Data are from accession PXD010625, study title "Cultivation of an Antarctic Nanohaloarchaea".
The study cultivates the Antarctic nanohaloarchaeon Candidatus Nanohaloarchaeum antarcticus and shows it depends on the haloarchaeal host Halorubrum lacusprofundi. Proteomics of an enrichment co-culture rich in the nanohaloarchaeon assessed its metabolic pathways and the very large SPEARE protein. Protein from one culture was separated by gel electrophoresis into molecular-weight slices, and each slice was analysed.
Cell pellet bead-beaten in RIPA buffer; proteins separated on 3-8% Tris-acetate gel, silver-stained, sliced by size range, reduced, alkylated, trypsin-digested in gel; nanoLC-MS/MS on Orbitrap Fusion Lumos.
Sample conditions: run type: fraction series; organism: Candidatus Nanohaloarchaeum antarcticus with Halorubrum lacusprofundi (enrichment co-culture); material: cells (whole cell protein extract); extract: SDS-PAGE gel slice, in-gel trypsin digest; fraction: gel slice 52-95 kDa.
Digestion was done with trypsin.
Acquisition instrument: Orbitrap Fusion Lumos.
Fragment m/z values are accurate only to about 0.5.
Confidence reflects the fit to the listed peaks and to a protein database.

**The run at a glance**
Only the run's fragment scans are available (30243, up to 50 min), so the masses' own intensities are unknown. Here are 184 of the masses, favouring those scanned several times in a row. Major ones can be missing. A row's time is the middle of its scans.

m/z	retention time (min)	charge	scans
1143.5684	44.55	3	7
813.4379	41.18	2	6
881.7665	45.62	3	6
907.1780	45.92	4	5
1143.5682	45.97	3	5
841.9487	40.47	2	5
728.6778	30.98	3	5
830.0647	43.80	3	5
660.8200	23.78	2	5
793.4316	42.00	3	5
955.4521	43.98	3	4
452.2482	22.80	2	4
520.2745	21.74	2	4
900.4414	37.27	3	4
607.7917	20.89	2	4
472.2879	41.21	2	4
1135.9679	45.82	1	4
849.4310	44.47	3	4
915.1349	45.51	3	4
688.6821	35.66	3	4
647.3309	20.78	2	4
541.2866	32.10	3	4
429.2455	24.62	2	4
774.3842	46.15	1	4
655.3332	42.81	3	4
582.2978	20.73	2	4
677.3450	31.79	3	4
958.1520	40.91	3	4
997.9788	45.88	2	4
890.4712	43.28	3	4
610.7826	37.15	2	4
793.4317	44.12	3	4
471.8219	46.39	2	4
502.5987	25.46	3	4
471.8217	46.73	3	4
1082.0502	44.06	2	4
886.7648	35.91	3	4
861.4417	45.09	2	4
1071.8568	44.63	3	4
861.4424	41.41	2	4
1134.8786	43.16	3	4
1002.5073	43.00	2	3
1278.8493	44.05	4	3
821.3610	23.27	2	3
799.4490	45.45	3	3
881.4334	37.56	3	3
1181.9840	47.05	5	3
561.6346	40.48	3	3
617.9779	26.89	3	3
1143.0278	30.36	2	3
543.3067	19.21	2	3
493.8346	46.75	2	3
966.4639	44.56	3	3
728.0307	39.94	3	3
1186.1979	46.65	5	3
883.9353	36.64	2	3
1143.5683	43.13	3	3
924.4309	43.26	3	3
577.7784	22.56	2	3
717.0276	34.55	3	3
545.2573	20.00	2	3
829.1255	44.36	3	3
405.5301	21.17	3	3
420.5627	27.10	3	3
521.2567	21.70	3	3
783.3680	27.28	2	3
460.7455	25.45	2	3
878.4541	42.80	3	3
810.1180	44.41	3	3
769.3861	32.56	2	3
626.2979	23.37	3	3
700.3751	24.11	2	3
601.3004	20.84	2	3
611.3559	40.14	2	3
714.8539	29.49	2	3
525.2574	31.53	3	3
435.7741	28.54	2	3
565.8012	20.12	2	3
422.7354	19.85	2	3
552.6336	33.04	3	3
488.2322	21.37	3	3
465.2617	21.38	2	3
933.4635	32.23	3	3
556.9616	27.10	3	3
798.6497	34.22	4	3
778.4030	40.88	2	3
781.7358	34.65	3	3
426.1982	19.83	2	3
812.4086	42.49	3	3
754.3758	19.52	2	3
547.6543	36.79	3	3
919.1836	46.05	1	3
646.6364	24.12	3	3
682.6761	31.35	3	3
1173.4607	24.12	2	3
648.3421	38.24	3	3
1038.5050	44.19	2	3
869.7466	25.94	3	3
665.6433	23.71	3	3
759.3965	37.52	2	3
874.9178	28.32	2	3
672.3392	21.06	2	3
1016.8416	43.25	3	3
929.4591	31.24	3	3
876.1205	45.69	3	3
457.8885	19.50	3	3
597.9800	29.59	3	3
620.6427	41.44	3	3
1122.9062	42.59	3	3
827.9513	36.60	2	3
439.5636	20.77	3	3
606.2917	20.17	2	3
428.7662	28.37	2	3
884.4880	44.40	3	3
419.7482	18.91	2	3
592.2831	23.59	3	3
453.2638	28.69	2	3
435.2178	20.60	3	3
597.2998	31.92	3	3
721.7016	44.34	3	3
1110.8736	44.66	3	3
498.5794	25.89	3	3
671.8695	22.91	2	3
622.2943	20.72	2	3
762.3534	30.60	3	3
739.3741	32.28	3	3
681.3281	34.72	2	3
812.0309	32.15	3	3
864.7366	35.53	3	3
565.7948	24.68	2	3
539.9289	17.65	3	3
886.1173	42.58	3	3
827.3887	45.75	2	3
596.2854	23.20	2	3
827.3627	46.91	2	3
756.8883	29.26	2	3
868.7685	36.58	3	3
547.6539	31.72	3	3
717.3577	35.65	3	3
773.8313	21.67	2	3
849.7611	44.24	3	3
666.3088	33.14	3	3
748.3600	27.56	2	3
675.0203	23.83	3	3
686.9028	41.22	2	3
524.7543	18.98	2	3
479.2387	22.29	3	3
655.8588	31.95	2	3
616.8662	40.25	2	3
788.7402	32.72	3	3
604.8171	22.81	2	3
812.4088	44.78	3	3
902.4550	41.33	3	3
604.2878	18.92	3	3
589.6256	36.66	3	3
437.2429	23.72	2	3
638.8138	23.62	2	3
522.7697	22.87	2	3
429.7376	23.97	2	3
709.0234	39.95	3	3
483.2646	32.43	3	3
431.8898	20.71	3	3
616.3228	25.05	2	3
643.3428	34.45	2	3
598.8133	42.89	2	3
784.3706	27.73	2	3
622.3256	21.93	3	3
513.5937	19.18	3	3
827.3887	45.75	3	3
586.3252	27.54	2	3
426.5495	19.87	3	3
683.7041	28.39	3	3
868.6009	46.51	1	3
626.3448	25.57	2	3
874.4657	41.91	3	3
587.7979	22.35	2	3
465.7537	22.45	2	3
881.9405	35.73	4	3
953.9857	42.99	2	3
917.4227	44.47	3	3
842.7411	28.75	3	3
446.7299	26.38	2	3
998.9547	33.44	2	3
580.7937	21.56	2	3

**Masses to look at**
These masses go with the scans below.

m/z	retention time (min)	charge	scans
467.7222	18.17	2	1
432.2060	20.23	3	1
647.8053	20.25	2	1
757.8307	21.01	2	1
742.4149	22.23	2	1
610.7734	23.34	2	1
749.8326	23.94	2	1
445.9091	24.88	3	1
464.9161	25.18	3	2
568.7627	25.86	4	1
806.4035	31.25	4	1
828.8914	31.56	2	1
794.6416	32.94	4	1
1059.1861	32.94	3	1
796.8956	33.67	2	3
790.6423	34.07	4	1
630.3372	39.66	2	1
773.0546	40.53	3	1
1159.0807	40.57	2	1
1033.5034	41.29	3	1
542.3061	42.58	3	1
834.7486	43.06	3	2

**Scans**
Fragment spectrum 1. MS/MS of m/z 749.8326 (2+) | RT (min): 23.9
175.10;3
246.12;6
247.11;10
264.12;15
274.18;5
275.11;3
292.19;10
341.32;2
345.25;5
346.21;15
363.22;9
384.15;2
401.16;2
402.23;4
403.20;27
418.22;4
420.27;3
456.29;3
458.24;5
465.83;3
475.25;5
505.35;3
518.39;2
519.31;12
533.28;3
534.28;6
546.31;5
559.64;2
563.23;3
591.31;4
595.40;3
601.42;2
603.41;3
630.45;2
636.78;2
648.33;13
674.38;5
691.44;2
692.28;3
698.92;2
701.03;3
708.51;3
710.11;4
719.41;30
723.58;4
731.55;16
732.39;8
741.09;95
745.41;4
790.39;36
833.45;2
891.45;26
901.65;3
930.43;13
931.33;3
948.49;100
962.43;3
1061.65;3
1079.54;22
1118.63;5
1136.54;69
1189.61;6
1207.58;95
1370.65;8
Suggested sequence: QYAGMGTAAETNER, probability 99%
Fragment ions: {"175.10": "y1", "264.12": "a2", "274.18": "b2-H2O", "292.19": "b2", "345.25": "b3-H2O", "346.21": "b3-NH3", "363.22": "b3", "401.16": "y3-NH3", "402.23": "b4-H2O", "403.20": "b4-NH3", "418.22": "y3", "420.27": "b4", "519.31": "y4", "533.28": "b5-H2O", "534.28": "b5-NH3", "591.31": "b6-NH3", "648.33": "y5", "691.44": "b7-H2O", "692.28": "b7-NH3", "719.41": "y6", "741.09": "prec-H2O^2", "790.39": "y7", "833.45": "b9-H2O", "891.45": "y8", "930.43": "y9-H2O", "931.33": "y9-H2O 13C", "948.49": "y9", "962.43": "b10-H2O", "1079.54": "y10", "1118.63": "y11-H2O", "1136.54": "y11", "1189.61": "y12-H2O", "1207.58": "y12", "1370.65": "y13"}

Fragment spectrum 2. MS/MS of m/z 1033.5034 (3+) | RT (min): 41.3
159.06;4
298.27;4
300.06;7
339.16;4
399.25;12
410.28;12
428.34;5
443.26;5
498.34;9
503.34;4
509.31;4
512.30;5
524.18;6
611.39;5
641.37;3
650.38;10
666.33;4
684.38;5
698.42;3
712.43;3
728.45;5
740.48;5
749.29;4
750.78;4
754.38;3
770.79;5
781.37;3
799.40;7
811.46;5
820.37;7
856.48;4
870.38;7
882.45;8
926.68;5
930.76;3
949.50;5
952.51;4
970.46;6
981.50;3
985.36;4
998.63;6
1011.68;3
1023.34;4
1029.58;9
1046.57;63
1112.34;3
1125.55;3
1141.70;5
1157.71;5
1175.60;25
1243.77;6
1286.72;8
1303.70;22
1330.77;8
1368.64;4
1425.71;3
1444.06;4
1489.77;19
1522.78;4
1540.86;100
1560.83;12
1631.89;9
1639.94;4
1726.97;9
Suggested sequence: ADLVVLEADPTEDVAAWQEPEAVFAAGER, probability 99%
Fragment ions: {"300.06": "b3", "399.25": "b4", "498.34": "b5", "503.34": "y5", "611.39": "b6", "650.38": "y6", "712.43": "a7", "740.48": "b7", "811.46": "b8", "820.37": "y8", "926.68": "b9", "949.50": "y9", "1029.58": "y10-NH3 or y19-H2O^2", "1046.57": "y10", "1157.71": "y11-H2O", "1175.60": "y11", "1286.72": "y12-NH3", "1303.70": "y12", "1368.64": "b13", "1489.77": "y13", "1560.83": "y14", "1631.89": "y15"}

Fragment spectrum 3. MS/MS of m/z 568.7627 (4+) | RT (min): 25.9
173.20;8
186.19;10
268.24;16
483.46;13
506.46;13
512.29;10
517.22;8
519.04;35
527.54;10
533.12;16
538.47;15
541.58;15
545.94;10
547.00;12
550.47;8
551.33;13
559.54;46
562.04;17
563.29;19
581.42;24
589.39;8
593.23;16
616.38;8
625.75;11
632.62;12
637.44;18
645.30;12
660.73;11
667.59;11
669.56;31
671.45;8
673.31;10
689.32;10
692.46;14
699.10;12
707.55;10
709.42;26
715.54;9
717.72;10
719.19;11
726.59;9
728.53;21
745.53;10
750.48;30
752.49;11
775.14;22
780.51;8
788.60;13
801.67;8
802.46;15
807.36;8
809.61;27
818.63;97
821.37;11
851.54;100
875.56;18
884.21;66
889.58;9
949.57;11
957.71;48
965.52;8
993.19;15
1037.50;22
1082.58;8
Suggested sequence: LSSAFMSNTNHEEDQPSHLK, probability 99%
Fragment ions: {"173.20": "a2", "506.46": "b5", "517.22": "y13^3", "527.54": "b10^2", "581.42": "y5", "637.44": "b6", "660.73": "b12^2", "667.59": "y11^2", "692.46": "y6-NH3", "709.42": "y6", "775.14": "y13^2", "818.63": "y14^2", "821.37": "b8-NH3", "884.21": "y15^2", "957.71": "y16^2", "993.19": "y17^2", "1082.58": "y9"}

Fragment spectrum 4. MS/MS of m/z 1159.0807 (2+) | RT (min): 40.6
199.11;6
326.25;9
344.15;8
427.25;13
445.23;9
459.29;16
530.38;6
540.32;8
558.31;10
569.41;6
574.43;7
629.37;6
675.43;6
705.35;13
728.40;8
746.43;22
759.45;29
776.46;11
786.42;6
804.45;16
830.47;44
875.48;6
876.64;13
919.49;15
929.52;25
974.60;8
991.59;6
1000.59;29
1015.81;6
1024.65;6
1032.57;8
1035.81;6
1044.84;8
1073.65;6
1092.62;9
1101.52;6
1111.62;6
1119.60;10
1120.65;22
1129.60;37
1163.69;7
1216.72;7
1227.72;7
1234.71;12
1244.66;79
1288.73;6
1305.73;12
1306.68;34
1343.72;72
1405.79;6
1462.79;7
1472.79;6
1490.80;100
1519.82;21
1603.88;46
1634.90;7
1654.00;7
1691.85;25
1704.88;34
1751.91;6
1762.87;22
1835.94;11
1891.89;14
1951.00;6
Suggested sequence: VVAPDMTLFVDEAVAGQDAVNR, probability 99%
Fragment ions: {"199.11": "b2", "459.29": "y4", "574.43": "y5", "759.45": "y7", "830.47": "y8", "929.52": "y9", "974.60": "b9", "1000.59": "y10", "1024.65": "y19^2", "1073.65": "b10", "1111.62": "y11-H2O", "1129.60": "y11", "1227.72": "y12-NH3", "1244.66": "y12", "1343.72": "y13", "1472.79": "y14-H2O", "1490.80": "y14", "1603.88": "y15", "1704.88": "y16", "1835.94": "y17", "1951.00": "y18"}

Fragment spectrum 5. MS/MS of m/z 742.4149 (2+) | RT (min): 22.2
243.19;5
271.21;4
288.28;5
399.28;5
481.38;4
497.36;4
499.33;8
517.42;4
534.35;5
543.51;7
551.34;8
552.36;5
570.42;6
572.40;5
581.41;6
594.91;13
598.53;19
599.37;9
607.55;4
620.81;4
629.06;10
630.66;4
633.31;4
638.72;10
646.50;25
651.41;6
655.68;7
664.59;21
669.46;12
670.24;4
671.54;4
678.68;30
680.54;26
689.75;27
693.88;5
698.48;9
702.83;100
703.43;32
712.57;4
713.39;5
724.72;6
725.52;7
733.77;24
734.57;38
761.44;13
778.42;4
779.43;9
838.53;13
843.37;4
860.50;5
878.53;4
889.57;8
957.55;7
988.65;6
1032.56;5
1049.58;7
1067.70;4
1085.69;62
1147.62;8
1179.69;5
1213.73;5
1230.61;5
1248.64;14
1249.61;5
Suggested sequence: GVNQPVKDLRTEK, probability 99%
Fragment ions: {"243.19": "a3", "271.21": "b3", "399.28": "b4", "543.51": "y9^2", "598.53": "y10-H2O^2", "607.55": "y10^2", "646.50": "y5", "664.59": "y11^2", "669.46": "b12^2", "733.77": "prec-H2O^2", "761.44": "y6", "838.53": "b8", "889.57": "y7", "988.65": "y8", "1067.70": "y9-H2O", "1085.69": "y9", "1213.73": "y10"}

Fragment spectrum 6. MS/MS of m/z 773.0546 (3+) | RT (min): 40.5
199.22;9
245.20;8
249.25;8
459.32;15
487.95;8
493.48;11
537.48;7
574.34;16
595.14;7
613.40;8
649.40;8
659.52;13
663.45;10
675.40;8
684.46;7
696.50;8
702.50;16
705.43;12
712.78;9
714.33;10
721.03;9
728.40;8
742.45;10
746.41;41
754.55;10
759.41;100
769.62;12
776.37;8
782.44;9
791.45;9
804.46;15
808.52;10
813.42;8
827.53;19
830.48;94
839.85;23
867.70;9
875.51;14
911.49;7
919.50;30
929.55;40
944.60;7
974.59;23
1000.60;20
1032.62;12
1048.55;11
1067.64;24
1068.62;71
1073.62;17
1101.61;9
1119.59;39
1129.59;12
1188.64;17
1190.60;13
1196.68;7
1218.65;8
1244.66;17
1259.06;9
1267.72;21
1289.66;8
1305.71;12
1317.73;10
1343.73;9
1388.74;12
Same neutral mass as scan 4, in a different charge state and at about the same time. The peaks in common include that scan's y5, y7, y8, y9, y10, y11, y12 and y13.
Suggested sequence: VVAPDMTLFVDEAVAGQDAVNR, probability 99%
Fragment ions: {"199.22": "b2", "459.32": "y4", "487.95": "b9^2", "537.48": "b10^2", "574.34": "y5", "595.14": "b11^2", "613.40": "b6", "659.52": "b12^2", "663.45": "y13-H2O^2", "684.46": "y6-H2O", "696.50": "b7-H2O", "702.50": "y6", "714.33": "b7", "742.45": "y7-NH3", "759.41": "y7", "808.52": "b16^2", "813.42": "y8-NH3", "827.53": "b8", "830.48": "y8", "911.49": "y9-H2O", "929.55": "y9", "974.59": "b9", "1000.60": "y10", "1073.62": "b10", "1129.59": "y11", "1188.64": "b11", "1244.66": "y12", "1317.73": "b12", "1343.73": "y13", "1388.74": "b13"}

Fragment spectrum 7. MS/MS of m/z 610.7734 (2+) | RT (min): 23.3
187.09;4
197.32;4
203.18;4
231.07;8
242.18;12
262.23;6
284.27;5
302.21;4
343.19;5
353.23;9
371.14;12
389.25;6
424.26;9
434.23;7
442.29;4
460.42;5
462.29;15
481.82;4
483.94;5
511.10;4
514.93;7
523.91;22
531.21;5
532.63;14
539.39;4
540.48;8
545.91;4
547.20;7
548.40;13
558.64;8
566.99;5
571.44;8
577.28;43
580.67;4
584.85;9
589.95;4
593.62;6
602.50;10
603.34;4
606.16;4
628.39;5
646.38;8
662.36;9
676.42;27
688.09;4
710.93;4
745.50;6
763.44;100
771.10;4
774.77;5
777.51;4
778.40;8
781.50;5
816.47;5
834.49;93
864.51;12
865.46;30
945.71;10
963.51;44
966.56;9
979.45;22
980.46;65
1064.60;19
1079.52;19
Suggested sequence: AAVDSDDLGDSR, probability 90%
Fragment ions: {"242.18": "b3", "262.23": "y2", "389.25": "y7^2", "434.23": "y4", "547.20": "y5", "646.38": "a7", "662.36": "y6", "777.51": "y7", "816.47": "a9", "864.51": "y8", "979.45": "y9"}

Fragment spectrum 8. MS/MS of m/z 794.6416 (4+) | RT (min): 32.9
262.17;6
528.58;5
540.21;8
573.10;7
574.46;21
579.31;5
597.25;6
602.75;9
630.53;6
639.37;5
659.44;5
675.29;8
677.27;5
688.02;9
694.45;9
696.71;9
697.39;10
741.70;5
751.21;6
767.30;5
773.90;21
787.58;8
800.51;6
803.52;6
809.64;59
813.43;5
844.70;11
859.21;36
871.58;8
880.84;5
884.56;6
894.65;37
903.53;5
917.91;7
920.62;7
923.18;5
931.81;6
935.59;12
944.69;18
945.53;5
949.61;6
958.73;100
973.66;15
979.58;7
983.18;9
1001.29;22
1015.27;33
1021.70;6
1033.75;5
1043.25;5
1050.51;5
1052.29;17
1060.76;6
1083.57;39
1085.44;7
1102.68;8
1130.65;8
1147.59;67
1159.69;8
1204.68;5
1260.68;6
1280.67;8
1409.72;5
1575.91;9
Suggested sequence: RASEGDRVFADTSPGAVAQIPDQLDVTGM(+15.99)R, probability 99%
Fragment ions: {"574.46": "y10^2", "579.31": "y5", "602.75": "b11^2", "688.02": "b13-H2O^2", "694.45": "y6", "773.90": "b15^2", "800.51": "b16-H2O^2", "809.64": "b16^2", "859.21": "b17^2", "871.58": "b8", "894.65": "b18^2", "935.59": "y8", "949.61": "b19-H2O^2", "958.73": "b19^2", "1001.29": "b29^3 or y29-H2O^3", "1015.27": "b20^2", "1050.51": "y9", "1130.65": "y10-NH3", "1147.59": "y10", "1204.68": "b11", "1260.68": "y11", "1280.67": "y24^2"}

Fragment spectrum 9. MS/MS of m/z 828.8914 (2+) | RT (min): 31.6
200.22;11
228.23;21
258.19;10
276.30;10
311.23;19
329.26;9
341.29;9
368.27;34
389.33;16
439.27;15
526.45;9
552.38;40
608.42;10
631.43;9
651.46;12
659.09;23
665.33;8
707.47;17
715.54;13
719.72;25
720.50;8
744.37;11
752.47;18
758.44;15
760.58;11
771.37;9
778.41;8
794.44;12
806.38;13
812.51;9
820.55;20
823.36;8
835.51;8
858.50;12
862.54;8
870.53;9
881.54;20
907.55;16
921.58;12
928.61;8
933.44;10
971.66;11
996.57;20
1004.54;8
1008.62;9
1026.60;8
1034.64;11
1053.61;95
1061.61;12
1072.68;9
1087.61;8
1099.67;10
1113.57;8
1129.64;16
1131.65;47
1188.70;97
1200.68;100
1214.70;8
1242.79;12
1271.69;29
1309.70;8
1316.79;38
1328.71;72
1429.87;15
Suggested sequence: EAQGAFGDETVYLEK, probability 99%
Fragment ions: {"258.19": "y2-H2O", "276.30": "y2", "311.23": "b3-H2O", "329.26": "b3", "368.27": "b4-H2O", "389.33": "y3", "439.27": "b5-H2O", "552.38": "y4", "651.46": "y5", "752.47": "y6", "758.44": "b8-H2O", "881.54": "y7", "996.57": "y8", "1053.61": "y9", "1087.61": "b11-H2O", "1200.68": "y10", "1271.69": "y11", "1328.71": "y12"}

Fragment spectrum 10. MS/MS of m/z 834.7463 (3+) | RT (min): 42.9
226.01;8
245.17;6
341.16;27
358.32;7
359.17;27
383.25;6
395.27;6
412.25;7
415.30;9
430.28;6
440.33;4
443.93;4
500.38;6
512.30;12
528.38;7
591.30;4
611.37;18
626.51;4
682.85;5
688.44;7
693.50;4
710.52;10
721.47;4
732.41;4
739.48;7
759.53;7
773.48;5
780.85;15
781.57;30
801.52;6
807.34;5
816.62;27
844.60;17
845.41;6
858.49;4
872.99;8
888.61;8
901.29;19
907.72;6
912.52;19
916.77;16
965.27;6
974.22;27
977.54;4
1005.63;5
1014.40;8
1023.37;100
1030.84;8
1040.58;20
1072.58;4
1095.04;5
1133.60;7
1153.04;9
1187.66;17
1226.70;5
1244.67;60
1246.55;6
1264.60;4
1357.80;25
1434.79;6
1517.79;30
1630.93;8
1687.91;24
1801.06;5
Suggested sequence: ENDVPFLGLC(+57.02)LGFQMAVVEHAR, probability 99%
Fragment ions: {"341.16": "b3-H2O", "359.17": "b3", "383.25": "y3", "430.28": "a4", "440.33": "b4-H2O", "512.30": "y4", "611.37": "y5", "693.50": "y6-NH3", "710.52": "y6", "759.53": "y13^2", "781.57": "y7", "844.60": "y15^2", "901.29": "y16^2", "912.52": "y8", "1014.40": "y18-H2O^2 or y18-NH3^2", "1023.37": "y18^2", "1040.58": "y9", "1072.58": "y19^2", "1187.66": "y10", "1226.70": "y11-H2O", "1244.67": "y11", "1357.80": "y12", "1517.79": "y13", "1630.93": "y14", "1687.91": "y15", "1801.06": "y16"}

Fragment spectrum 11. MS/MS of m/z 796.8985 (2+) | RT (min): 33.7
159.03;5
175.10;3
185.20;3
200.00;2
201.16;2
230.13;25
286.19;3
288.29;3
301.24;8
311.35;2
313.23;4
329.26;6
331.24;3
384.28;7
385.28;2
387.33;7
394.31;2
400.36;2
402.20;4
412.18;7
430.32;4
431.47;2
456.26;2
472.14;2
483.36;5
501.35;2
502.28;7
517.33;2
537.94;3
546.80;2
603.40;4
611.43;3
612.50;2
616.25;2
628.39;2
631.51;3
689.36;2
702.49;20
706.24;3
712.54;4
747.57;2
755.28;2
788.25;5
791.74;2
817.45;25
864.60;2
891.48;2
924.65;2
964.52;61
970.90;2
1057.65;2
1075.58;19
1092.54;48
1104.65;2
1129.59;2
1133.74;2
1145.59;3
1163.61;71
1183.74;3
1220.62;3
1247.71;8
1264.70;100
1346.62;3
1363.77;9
Suggested sequence: TGAVTAQFDAEDVLR, probability 99%
Fragment ions: {"159.03": "b2", "175.10": "y1", "230.13": "b3", "288.29": "y2", "301.24": "a4", "311.35": "b4-H2O", "329.26": "b4", "387.33": "y3", "402.20": "a5", "412.18": "b5-H2O", "430.32": "b5", "483.36": "b6-H2O", "501.35": "b6", "502.28": "y4", "546.80": "y9^2", "611.43": "b7-H2O", "612.50": "b7-H2O 13C", "631.51": "y5", "702.49": "y6", "817.45": "y7", "891.48": "b9", "964.52": "y8", "1075.58": "y9-NH3", "1092.54": "y9", "1145.59": "y10-H2O", "1163.61": "y10", "1247.71": "y11-NH3", "1264.70": "y11", "1346.62": "y12-NH3", "1363.77": "y12"}

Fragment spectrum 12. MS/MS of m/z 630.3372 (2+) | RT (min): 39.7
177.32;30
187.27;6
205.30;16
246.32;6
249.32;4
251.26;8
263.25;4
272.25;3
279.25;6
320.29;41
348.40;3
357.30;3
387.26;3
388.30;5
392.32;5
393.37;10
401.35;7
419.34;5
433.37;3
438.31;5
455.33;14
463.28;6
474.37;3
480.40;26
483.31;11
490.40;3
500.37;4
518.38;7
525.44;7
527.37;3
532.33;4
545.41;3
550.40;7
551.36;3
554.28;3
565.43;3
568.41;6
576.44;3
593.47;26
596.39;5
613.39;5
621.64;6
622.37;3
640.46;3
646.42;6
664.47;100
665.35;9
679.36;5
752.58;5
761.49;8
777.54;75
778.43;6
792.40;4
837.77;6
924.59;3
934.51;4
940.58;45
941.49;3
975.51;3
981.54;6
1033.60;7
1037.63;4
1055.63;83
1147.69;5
Suggested sequence: GFDFISLSFVK, probability 95%
Fragment ions: {"177.32": "a2", "187.27": "b2-H2O", "205.30": "b2", "246.32": "y2", "320.29": "b3", "393.37": "y3", "463.28": "y4-NH3", "480.40": "y4", "576.44": "y5-NH3", "593.47": "y5", "940.58": "y8", "941.49": "y8 13C", "1037.63": "y9-H2O", "1055.63": "y9"}

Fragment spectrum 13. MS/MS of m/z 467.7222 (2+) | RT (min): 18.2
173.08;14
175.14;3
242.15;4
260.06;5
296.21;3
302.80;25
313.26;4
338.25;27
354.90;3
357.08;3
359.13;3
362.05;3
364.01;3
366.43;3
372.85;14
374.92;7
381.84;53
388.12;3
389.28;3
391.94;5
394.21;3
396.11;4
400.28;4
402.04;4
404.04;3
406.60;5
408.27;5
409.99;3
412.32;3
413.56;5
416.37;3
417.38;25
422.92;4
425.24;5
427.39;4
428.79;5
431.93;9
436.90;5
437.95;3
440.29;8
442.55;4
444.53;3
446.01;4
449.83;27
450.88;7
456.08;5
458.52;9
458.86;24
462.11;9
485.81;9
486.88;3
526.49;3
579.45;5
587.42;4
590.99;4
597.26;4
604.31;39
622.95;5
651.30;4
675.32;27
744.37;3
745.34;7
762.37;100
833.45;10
Suggested sequence: TASAHEYR, probability 95%
Fragment ions: {"173.08": "b2", "175.14": "y1", "242.15": "b3-H2O", "260.06": "b3", "302.80": "y4^2", "313.26": "b4-H2O", "338.25": "y2", "372.85": "y6-H2O^2", "381.84": "y6^2", "417.38": "y7^2", "440.29": "a5", "458.86": "prec-H2O^2", "597.26": "b6", "604.31": "y4", "675.32": "y5", "744.37": "y6-H2O", "745.34": "y6-NH3", "762.37": "y6", "833.45": "y7"}

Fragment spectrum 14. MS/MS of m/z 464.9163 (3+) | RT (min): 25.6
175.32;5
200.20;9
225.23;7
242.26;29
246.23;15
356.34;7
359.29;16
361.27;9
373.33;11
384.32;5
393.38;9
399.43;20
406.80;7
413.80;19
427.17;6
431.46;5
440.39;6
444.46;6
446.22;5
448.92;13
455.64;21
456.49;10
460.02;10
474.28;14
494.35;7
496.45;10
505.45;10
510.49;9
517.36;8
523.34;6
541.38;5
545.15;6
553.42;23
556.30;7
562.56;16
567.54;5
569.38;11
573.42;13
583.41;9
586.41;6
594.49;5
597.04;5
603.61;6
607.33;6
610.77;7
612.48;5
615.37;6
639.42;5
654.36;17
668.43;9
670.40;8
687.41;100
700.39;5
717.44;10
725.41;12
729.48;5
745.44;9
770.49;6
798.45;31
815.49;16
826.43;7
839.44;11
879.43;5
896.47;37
Suggested sequence: (+57.02)-LVNLGNATGHPSR, probability 65%
Fragment ions: {"242.26": "a2", "356.34": "a3", "359.29": "y3", "361.27": "b7-H2O^2", "384.32": "b3", "448.92": "y9^2", "496.45": "y10-H2O^2 or y4", "505.45": "y10^2", "553.42": "y5", "562.56": "y11^2", "654.36": "y6", "668.43": "b6", "725.41": "y7", "839.44": "y8", "896.47": "y9"}

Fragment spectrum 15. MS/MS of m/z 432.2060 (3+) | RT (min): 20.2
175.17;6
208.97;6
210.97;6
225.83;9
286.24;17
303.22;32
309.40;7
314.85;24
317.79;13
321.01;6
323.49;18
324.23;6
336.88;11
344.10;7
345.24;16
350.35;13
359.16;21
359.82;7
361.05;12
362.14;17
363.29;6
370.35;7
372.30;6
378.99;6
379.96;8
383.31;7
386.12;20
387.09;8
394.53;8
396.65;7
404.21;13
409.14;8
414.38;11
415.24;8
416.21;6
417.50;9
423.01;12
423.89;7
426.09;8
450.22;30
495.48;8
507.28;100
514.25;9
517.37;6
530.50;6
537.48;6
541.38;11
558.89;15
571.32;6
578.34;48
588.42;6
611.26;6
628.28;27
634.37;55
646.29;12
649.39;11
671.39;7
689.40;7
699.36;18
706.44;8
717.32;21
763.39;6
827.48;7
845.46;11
Suggested sequence: EHHQGGAAGFAGR, probability 99%
Fragment ions: {"175.17": "y1", "225.83": "y4^2", "303.22": "y3", "314.85": "b6-H2O^2", "350.35": "b7-H2O^2", "359.16": "b7^2", "404.21": "b3", "414.38": "b9-H2O^2", "450.22": "y4", "507.28": "y5", "514.25": "b4-H2O", "571.32": "b5-H2O", "578.34": "y6", "628.28": "b6-H2O", "646.29": "b6", "649.39": "y7", "699.36": "b7-H2O", "706.44": "y8", "717.32": "b7", "763.39": "y9", "845.46": "b9"}

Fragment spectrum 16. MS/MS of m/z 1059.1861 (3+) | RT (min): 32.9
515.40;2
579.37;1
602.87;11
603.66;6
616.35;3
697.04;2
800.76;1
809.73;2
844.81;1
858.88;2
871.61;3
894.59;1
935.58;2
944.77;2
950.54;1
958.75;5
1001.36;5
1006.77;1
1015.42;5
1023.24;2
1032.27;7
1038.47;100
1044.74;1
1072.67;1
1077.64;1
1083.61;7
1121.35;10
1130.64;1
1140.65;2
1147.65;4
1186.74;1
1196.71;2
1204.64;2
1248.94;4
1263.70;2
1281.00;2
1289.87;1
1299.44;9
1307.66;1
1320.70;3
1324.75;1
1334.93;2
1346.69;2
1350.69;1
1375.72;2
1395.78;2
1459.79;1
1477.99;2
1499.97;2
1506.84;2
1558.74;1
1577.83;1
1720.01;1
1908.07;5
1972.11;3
Same neutral mass as scan 8, at another charge and at about the same time. Recurring here: scan 8's b8, b11, b11^2, b19^2, b20^2, y8, y10 and y24^2.
Suggested sequence: RASEGDRVFADTSPGAVAQIPDQLDVTGM(+15.99)R, probability 90%
Fragment ions: {"602.87": "b11^2", "616.35": "b6", "871.61": "b8", "935.58": "y8", "958.75": "b19^2", "1015.42": "b20^2", "1121.35": "b22^2", "1147.65": "y10", "1204.64": "b11", "1281.00": "y24^2", "1299.44": "b25^2", "1972.11": "y19"}

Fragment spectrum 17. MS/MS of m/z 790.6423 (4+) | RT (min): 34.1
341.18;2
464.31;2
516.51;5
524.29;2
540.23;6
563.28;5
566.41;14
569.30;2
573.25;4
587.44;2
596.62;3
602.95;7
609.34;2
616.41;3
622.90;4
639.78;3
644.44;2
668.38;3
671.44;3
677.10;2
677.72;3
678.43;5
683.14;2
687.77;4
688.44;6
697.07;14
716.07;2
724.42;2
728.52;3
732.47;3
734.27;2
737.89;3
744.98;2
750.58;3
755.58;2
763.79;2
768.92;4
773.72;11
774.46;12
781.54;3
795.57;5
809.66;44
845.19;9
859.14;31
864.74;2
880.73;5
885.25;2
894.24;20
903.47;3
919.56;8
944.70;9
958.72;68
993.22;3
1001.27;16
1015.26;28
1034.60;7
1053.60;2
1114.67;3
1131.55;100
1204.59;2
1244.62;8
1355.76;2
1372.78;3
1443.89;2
Relative to scan 16, this peptide measures about 16.00 Da lighter. Shared peaks include scan 16's b6, b11, b11^2, b19^2 and b20^2. Moved by the same mass: scan 16's y8 to 919.56, y10 to 1131.55.
Suggested sequence: RASEGDRVFADTSPGAVAQIPDQLDVTGMR, probability 99%
Fragment ions: {"464.31": "y4", "563.28": "y5", "566.41": "y10^2", "602.95": "b11^2", "616.41": "b6", "622.90": "y11^2", "678.43": "y6", "697.07": "b13^2", "773.72": "b15^2", "809.66": "b16^2", "859.14": "b17^2", "919.56": "y8", "958.72": "b19^2", "1015.26": "b20^2", "1034.60": "y9", "1131.55": "y10", "1204.59": "b11", "1244.62": "y11", "1355.76": "y12-NH3", "1372.78": "y12", "1443.89": "y13"}

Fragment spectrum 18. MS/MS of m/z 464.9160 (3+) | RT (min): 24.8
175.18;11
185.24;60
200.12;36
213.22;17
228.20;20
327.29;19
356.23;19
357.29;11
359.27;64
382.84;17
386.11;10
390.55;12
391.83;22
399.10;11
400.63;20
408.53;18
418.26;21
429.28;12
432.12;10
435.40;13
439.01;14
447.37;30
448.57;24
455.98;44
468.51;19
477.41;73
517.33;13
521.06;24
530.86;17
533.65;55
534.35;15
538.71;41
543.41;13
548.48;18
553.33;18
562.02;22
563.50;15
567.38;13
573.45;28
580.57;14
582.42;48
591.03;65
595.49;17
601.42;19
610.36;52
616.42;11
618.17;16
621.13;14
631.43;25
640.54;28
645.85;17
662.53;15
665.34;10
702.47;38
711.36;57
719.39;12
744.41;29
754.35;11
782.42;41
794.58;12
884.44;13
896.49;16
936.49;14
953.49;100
Suggested sequence: LVNLGNATGH(+57.02)PSR, probability 90%
Fragment ions: {"175.18": "y1", "185.24": "a2", "213.22": "b2", "327.29": "b3", "356.23": "y6^2 or y10^3", "359.27": "y3", "391.83": "y7^2", "477.41": "y9^2", "533.65": "y10^2", "553.33": "y4", "591.03": "y11^2", "610.36": "y5", "640.54": "y12^2", "711.36": "y6", "782.42": "y7", "896.49": "y8", "936.49": "y9-NH3", "953.49": "y9"}

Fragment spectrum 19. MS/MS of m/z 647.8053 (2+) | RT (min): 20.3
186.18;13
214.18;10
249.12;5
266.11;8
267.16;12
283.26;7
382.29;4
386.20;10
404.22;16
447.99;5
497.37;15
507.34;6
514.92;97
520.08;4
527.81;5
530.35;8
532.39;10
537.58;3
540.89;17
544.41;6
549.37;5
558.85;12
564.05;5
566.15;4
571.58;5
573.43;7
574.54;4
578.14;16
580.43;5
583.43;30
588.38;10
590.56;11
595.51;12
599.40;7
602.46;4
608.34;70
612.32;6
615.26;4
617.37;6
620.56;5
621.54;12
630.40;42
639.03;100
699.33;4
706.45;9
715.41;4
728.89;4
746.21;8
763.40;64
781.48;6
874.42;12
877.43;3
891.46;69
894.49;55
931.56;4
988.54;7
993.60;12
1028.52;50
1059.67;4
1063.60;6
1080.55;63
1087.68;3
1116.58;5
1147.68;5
Same neutral mass as scan 15, in a different charge state and at about the same time. Shared peaks include that scan's b3, y5, y8 and y9.
Suggested sequence: EHHQGGAAGFAGR, probability 99%
Fragment ions: {"214.18": "y2-H2O", "249.12": "b2-H2O", "267.16": "b2", "382.29": "y9^2", "386.20": "b3-H2O", "404.22": "b3", "507.34": "y5", "514.92": "y11^2", "532.39": "b4 or b11^2", "583.43": "y12^2", "639.03": "prec-H2O^2", "699.33": "b7-H2O", "706.45": "y8", "763.40": "y9", "874.42": "y10-NH3", "891.46": "y10", "1028.52": "y11", "1063.60": "b11"}

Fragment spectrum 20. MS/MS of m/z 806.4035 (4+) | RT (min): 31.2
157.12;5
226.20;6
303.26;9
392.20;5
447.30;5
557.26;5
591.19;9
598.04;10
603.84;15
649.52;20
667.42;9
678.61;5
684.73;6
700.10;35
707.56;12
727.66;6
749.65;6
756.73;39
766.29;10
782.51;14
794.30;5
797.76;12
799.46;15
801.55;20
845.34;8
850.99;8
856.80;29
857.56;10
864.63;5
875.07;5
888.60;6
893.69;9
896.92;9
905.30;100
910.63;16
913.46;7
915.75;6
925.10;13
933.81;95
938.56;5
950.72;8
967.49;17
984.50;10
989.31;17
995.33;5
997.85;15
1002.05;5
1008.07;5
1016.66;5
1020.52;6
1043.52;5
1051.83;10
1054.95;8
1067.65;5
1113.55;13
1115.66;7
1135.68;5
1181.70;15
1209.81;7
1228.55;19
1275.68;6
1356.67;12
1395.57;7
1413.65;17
Suggested sequence: SDDEPKPGSAEDQGPVTITPELADRLAEKR selected as M+1, probability 99%
Fragment ions: {"157.12": "y1-H2O", "303.26": "y2", "447.30": "b4", "557.26": "b11^2", "603.84": "y16^3", "649.52": "y11^2", "700.10": "y12^2", "707.56": "b14^2", "756.73": "y13^2", "850.99": "y24^3", "856.80": "y15^2", "893.69": "y25^3", "905.30": "y16^2", "913.46": "b9", "933.81": "y17^2", "967.49": "b10-NH3", "984.50": "b10", "997.85": "y18^2", "1054.95": "y19^2", "1113.55": "b11", "1228.55": "b12", "1275.68": "y24^2", "1356.67": "b13", "1413.65": "b14"}

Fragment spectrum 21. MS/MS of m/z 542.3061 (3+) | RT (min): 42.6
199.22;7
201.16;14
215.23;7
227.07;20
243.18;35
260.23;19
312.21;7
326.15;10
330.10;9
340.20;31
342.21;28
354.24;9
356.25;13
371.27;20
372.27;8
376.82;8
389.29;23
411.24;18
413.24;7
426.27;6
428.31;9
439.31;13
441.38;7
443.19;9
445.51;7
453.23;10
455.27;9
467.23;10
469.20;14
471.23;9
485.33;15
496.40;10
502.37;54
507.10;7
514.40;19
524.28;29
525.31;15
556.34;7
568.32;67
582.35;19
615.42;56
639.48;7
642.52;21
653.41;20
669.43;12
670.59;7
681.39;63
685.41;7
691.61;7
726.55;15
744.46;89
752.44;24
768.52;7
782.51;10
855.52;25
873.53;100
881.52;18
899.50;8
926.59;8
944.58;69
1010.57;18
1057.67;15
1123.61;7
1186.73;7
Suggested sequence: IEVPEIAEELIEIK, probability 99%
Fragment ions: {"215.23": "a2", "243.18": "b2", "260.23": "y2", "342.21": "b3", "371.27": "y3-H2O", "376.82": "b7^2", "389.29": "y3", "428.31": "y7-H2O^2", "439.31": "b4", "441.38": "b8^2", "485.33": "y4-NH3", "502.37": "y4", "568.32": "b5", "615.42": "y5", "642.52": "y11^2", "653.41": "a6", "681.39": "b6", "726.55": "y6-H2O", "744.46": "y6", "752.44": "b7", "855.52": "y7-H2O", "873.53": "y7", "881.52": "b8", "926.59": "y8-H2O", "944.58": "y8", "1010.57": "b9", "1057.67": "y9", "1123.61": "b10", "1186.73": "y10"}

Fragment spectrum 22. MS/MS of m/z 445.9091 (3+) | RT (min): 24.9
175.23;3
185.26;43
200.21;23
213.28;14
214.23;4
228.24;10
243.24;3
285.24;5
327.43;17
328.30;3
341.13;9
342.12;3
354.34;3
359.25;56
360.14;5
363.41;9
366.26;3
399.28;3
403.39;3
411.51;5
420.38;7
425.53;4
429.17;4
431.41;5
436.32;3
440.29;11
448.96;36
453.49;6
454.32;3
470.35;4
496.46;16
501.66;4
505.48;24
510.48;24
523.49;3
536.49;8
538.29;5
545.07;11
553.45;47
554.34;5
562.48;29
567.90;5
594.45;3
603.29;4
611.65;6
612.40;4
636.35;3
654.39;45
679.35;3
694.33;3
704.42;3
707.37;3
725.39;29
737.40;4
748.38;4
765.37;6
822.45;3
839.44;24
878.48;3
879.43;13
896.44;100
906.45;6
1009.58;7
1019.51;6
Compared with scan 18, the neutral mass is about 57.02 Da lighter. The peaks in common include scan 18's b2, y1 and y3. Shifted by that mass, divided by the ion's charge: scan 18's y4 to 496.46, y5 to 553.45, y6 to 654.39, y7 to 725.39, y7^2 to 363.41.
Suggested sequence: LVNLGNATGHPSR, probability 99%
Fragment ions: {"175.23": "y1", "185.26": "a2", "213.28": "b2", "327.43": "b3 or y6^2", "359.25": "y3", "360.14": "y3 13C", "363.41": "y7^2", "420.38": "y8^2", "448.96": "y9^2", "496.46": "y4", "505.48": "y10^2", "553.45": "y5", "554.34": "y5 13C", "562.48": "y11^2", "654.39": "y6", "725.39": "y7", "839.44": "y8", "879.43": "y9-NH3", "896.44": "y9", "1009.58": "y10"}

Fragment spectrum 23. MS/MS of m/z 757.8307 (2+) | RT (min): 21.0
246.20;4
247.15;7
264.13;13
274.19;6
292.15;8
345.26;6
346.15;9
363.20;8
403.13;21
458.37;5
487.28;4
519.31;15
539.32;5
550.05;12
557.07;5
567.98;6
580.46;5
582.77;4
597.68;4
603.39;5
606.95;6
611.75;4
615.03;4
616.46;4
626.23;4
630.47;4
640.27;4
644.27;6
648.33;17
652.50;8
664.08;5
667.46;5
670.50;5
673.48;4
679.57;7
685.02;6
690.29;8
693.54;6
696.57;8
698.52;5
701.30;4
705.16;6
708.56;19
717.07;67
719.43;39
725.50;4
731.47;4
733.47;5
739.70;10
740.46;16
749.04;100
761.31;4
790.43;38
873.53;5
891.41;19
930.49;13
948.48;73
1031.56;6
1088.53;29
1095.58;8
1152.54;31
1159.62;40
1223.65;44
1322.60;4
Against scan 1, this peptide measures about 16.00 Da heavier. Shared peaks include that scan's b2, b3, y4, y5, y6, y7, y8 and y9. Shifted by that mass: that scan's y10 to 1095.58, y11 to 1152.54, y12 to 1223.65.
Suggested sequence: QYAGM(+15.99)GTAAETNER, probability 99%
Fragment ions: {"264.13": "a2", "274.19": "b2-H2O", "292.15": "b2", "345.26": "b3-H2O", "346.15": "b3-NH3", "363.20": "b3", "403.13": "b4-NH3", "519.31": "y4", "539.32": "a5", "648.33": "y5", "701.30": "y6-H2O", "719.43": "y6", "749.04": "prec-H2O^2", "790.43": "y7", "873.53": "y8-H2O", "891.41": "y8", "930.49": "y9-H2O", "948.48": "y9", "1095.58": "y10", "1152.54": "y11", "1223.65": "y12", "1322.60": "b13-H2O"}

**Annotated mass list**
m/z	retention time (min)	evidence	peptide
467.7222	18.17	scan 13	TASAHEYR
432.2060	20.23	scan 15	EHHQGGAAGFAGR
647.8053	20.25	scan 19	EHHQGGAAGFAGR
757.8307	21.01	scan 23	QYAGM(+15.99)GTAAETNER
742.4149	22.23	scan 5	GVNQPVKDLRTEK
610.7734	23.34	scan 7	AAVDSDDLGDSR
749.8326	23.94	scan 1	QYAGMGTAAETNER
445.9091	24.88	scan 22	LVNLGNATGHPSR
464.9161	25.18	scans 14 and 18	LVNLGNATGH(+57.02)PSR
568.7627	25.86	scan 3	LSSAFMSNTNHEEDQPSHLK
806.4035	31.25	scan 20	SDDEPKPGSAEDQGPVTITPELADRLAEKR selected as M+1
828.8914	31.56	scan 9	EAQGAFGDETVYLEK
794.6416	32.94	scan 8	RASEGDRVFADTSPGAVAQIPDQLDVTGM(+15.99)R
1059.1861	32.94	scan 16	RASEGDRVFADTSPGAVAQIPDQLDVTGM(+15.99)R
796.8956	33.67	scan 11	TGAVTAQFDAEDVLR
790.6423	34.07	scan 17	RASEGDRVFADTSPGAVAQIPDQLDVTGMR
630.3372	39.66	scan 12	GFDFISLSFVK
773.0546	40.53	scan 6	VVAPDMTLFVDEAVAGQDAVNR
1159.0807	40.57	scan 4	VVAPDMTLFVDEAVAGQDAVNR
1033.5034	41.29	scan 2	ADLVVLEADPTEDVAAWQEPEAVFAAGER
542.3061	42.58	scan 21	IEVPEIAEELIEIK
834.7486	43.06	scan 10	ENDVPFLGLC(+57.02)LGFQMAVVEHAR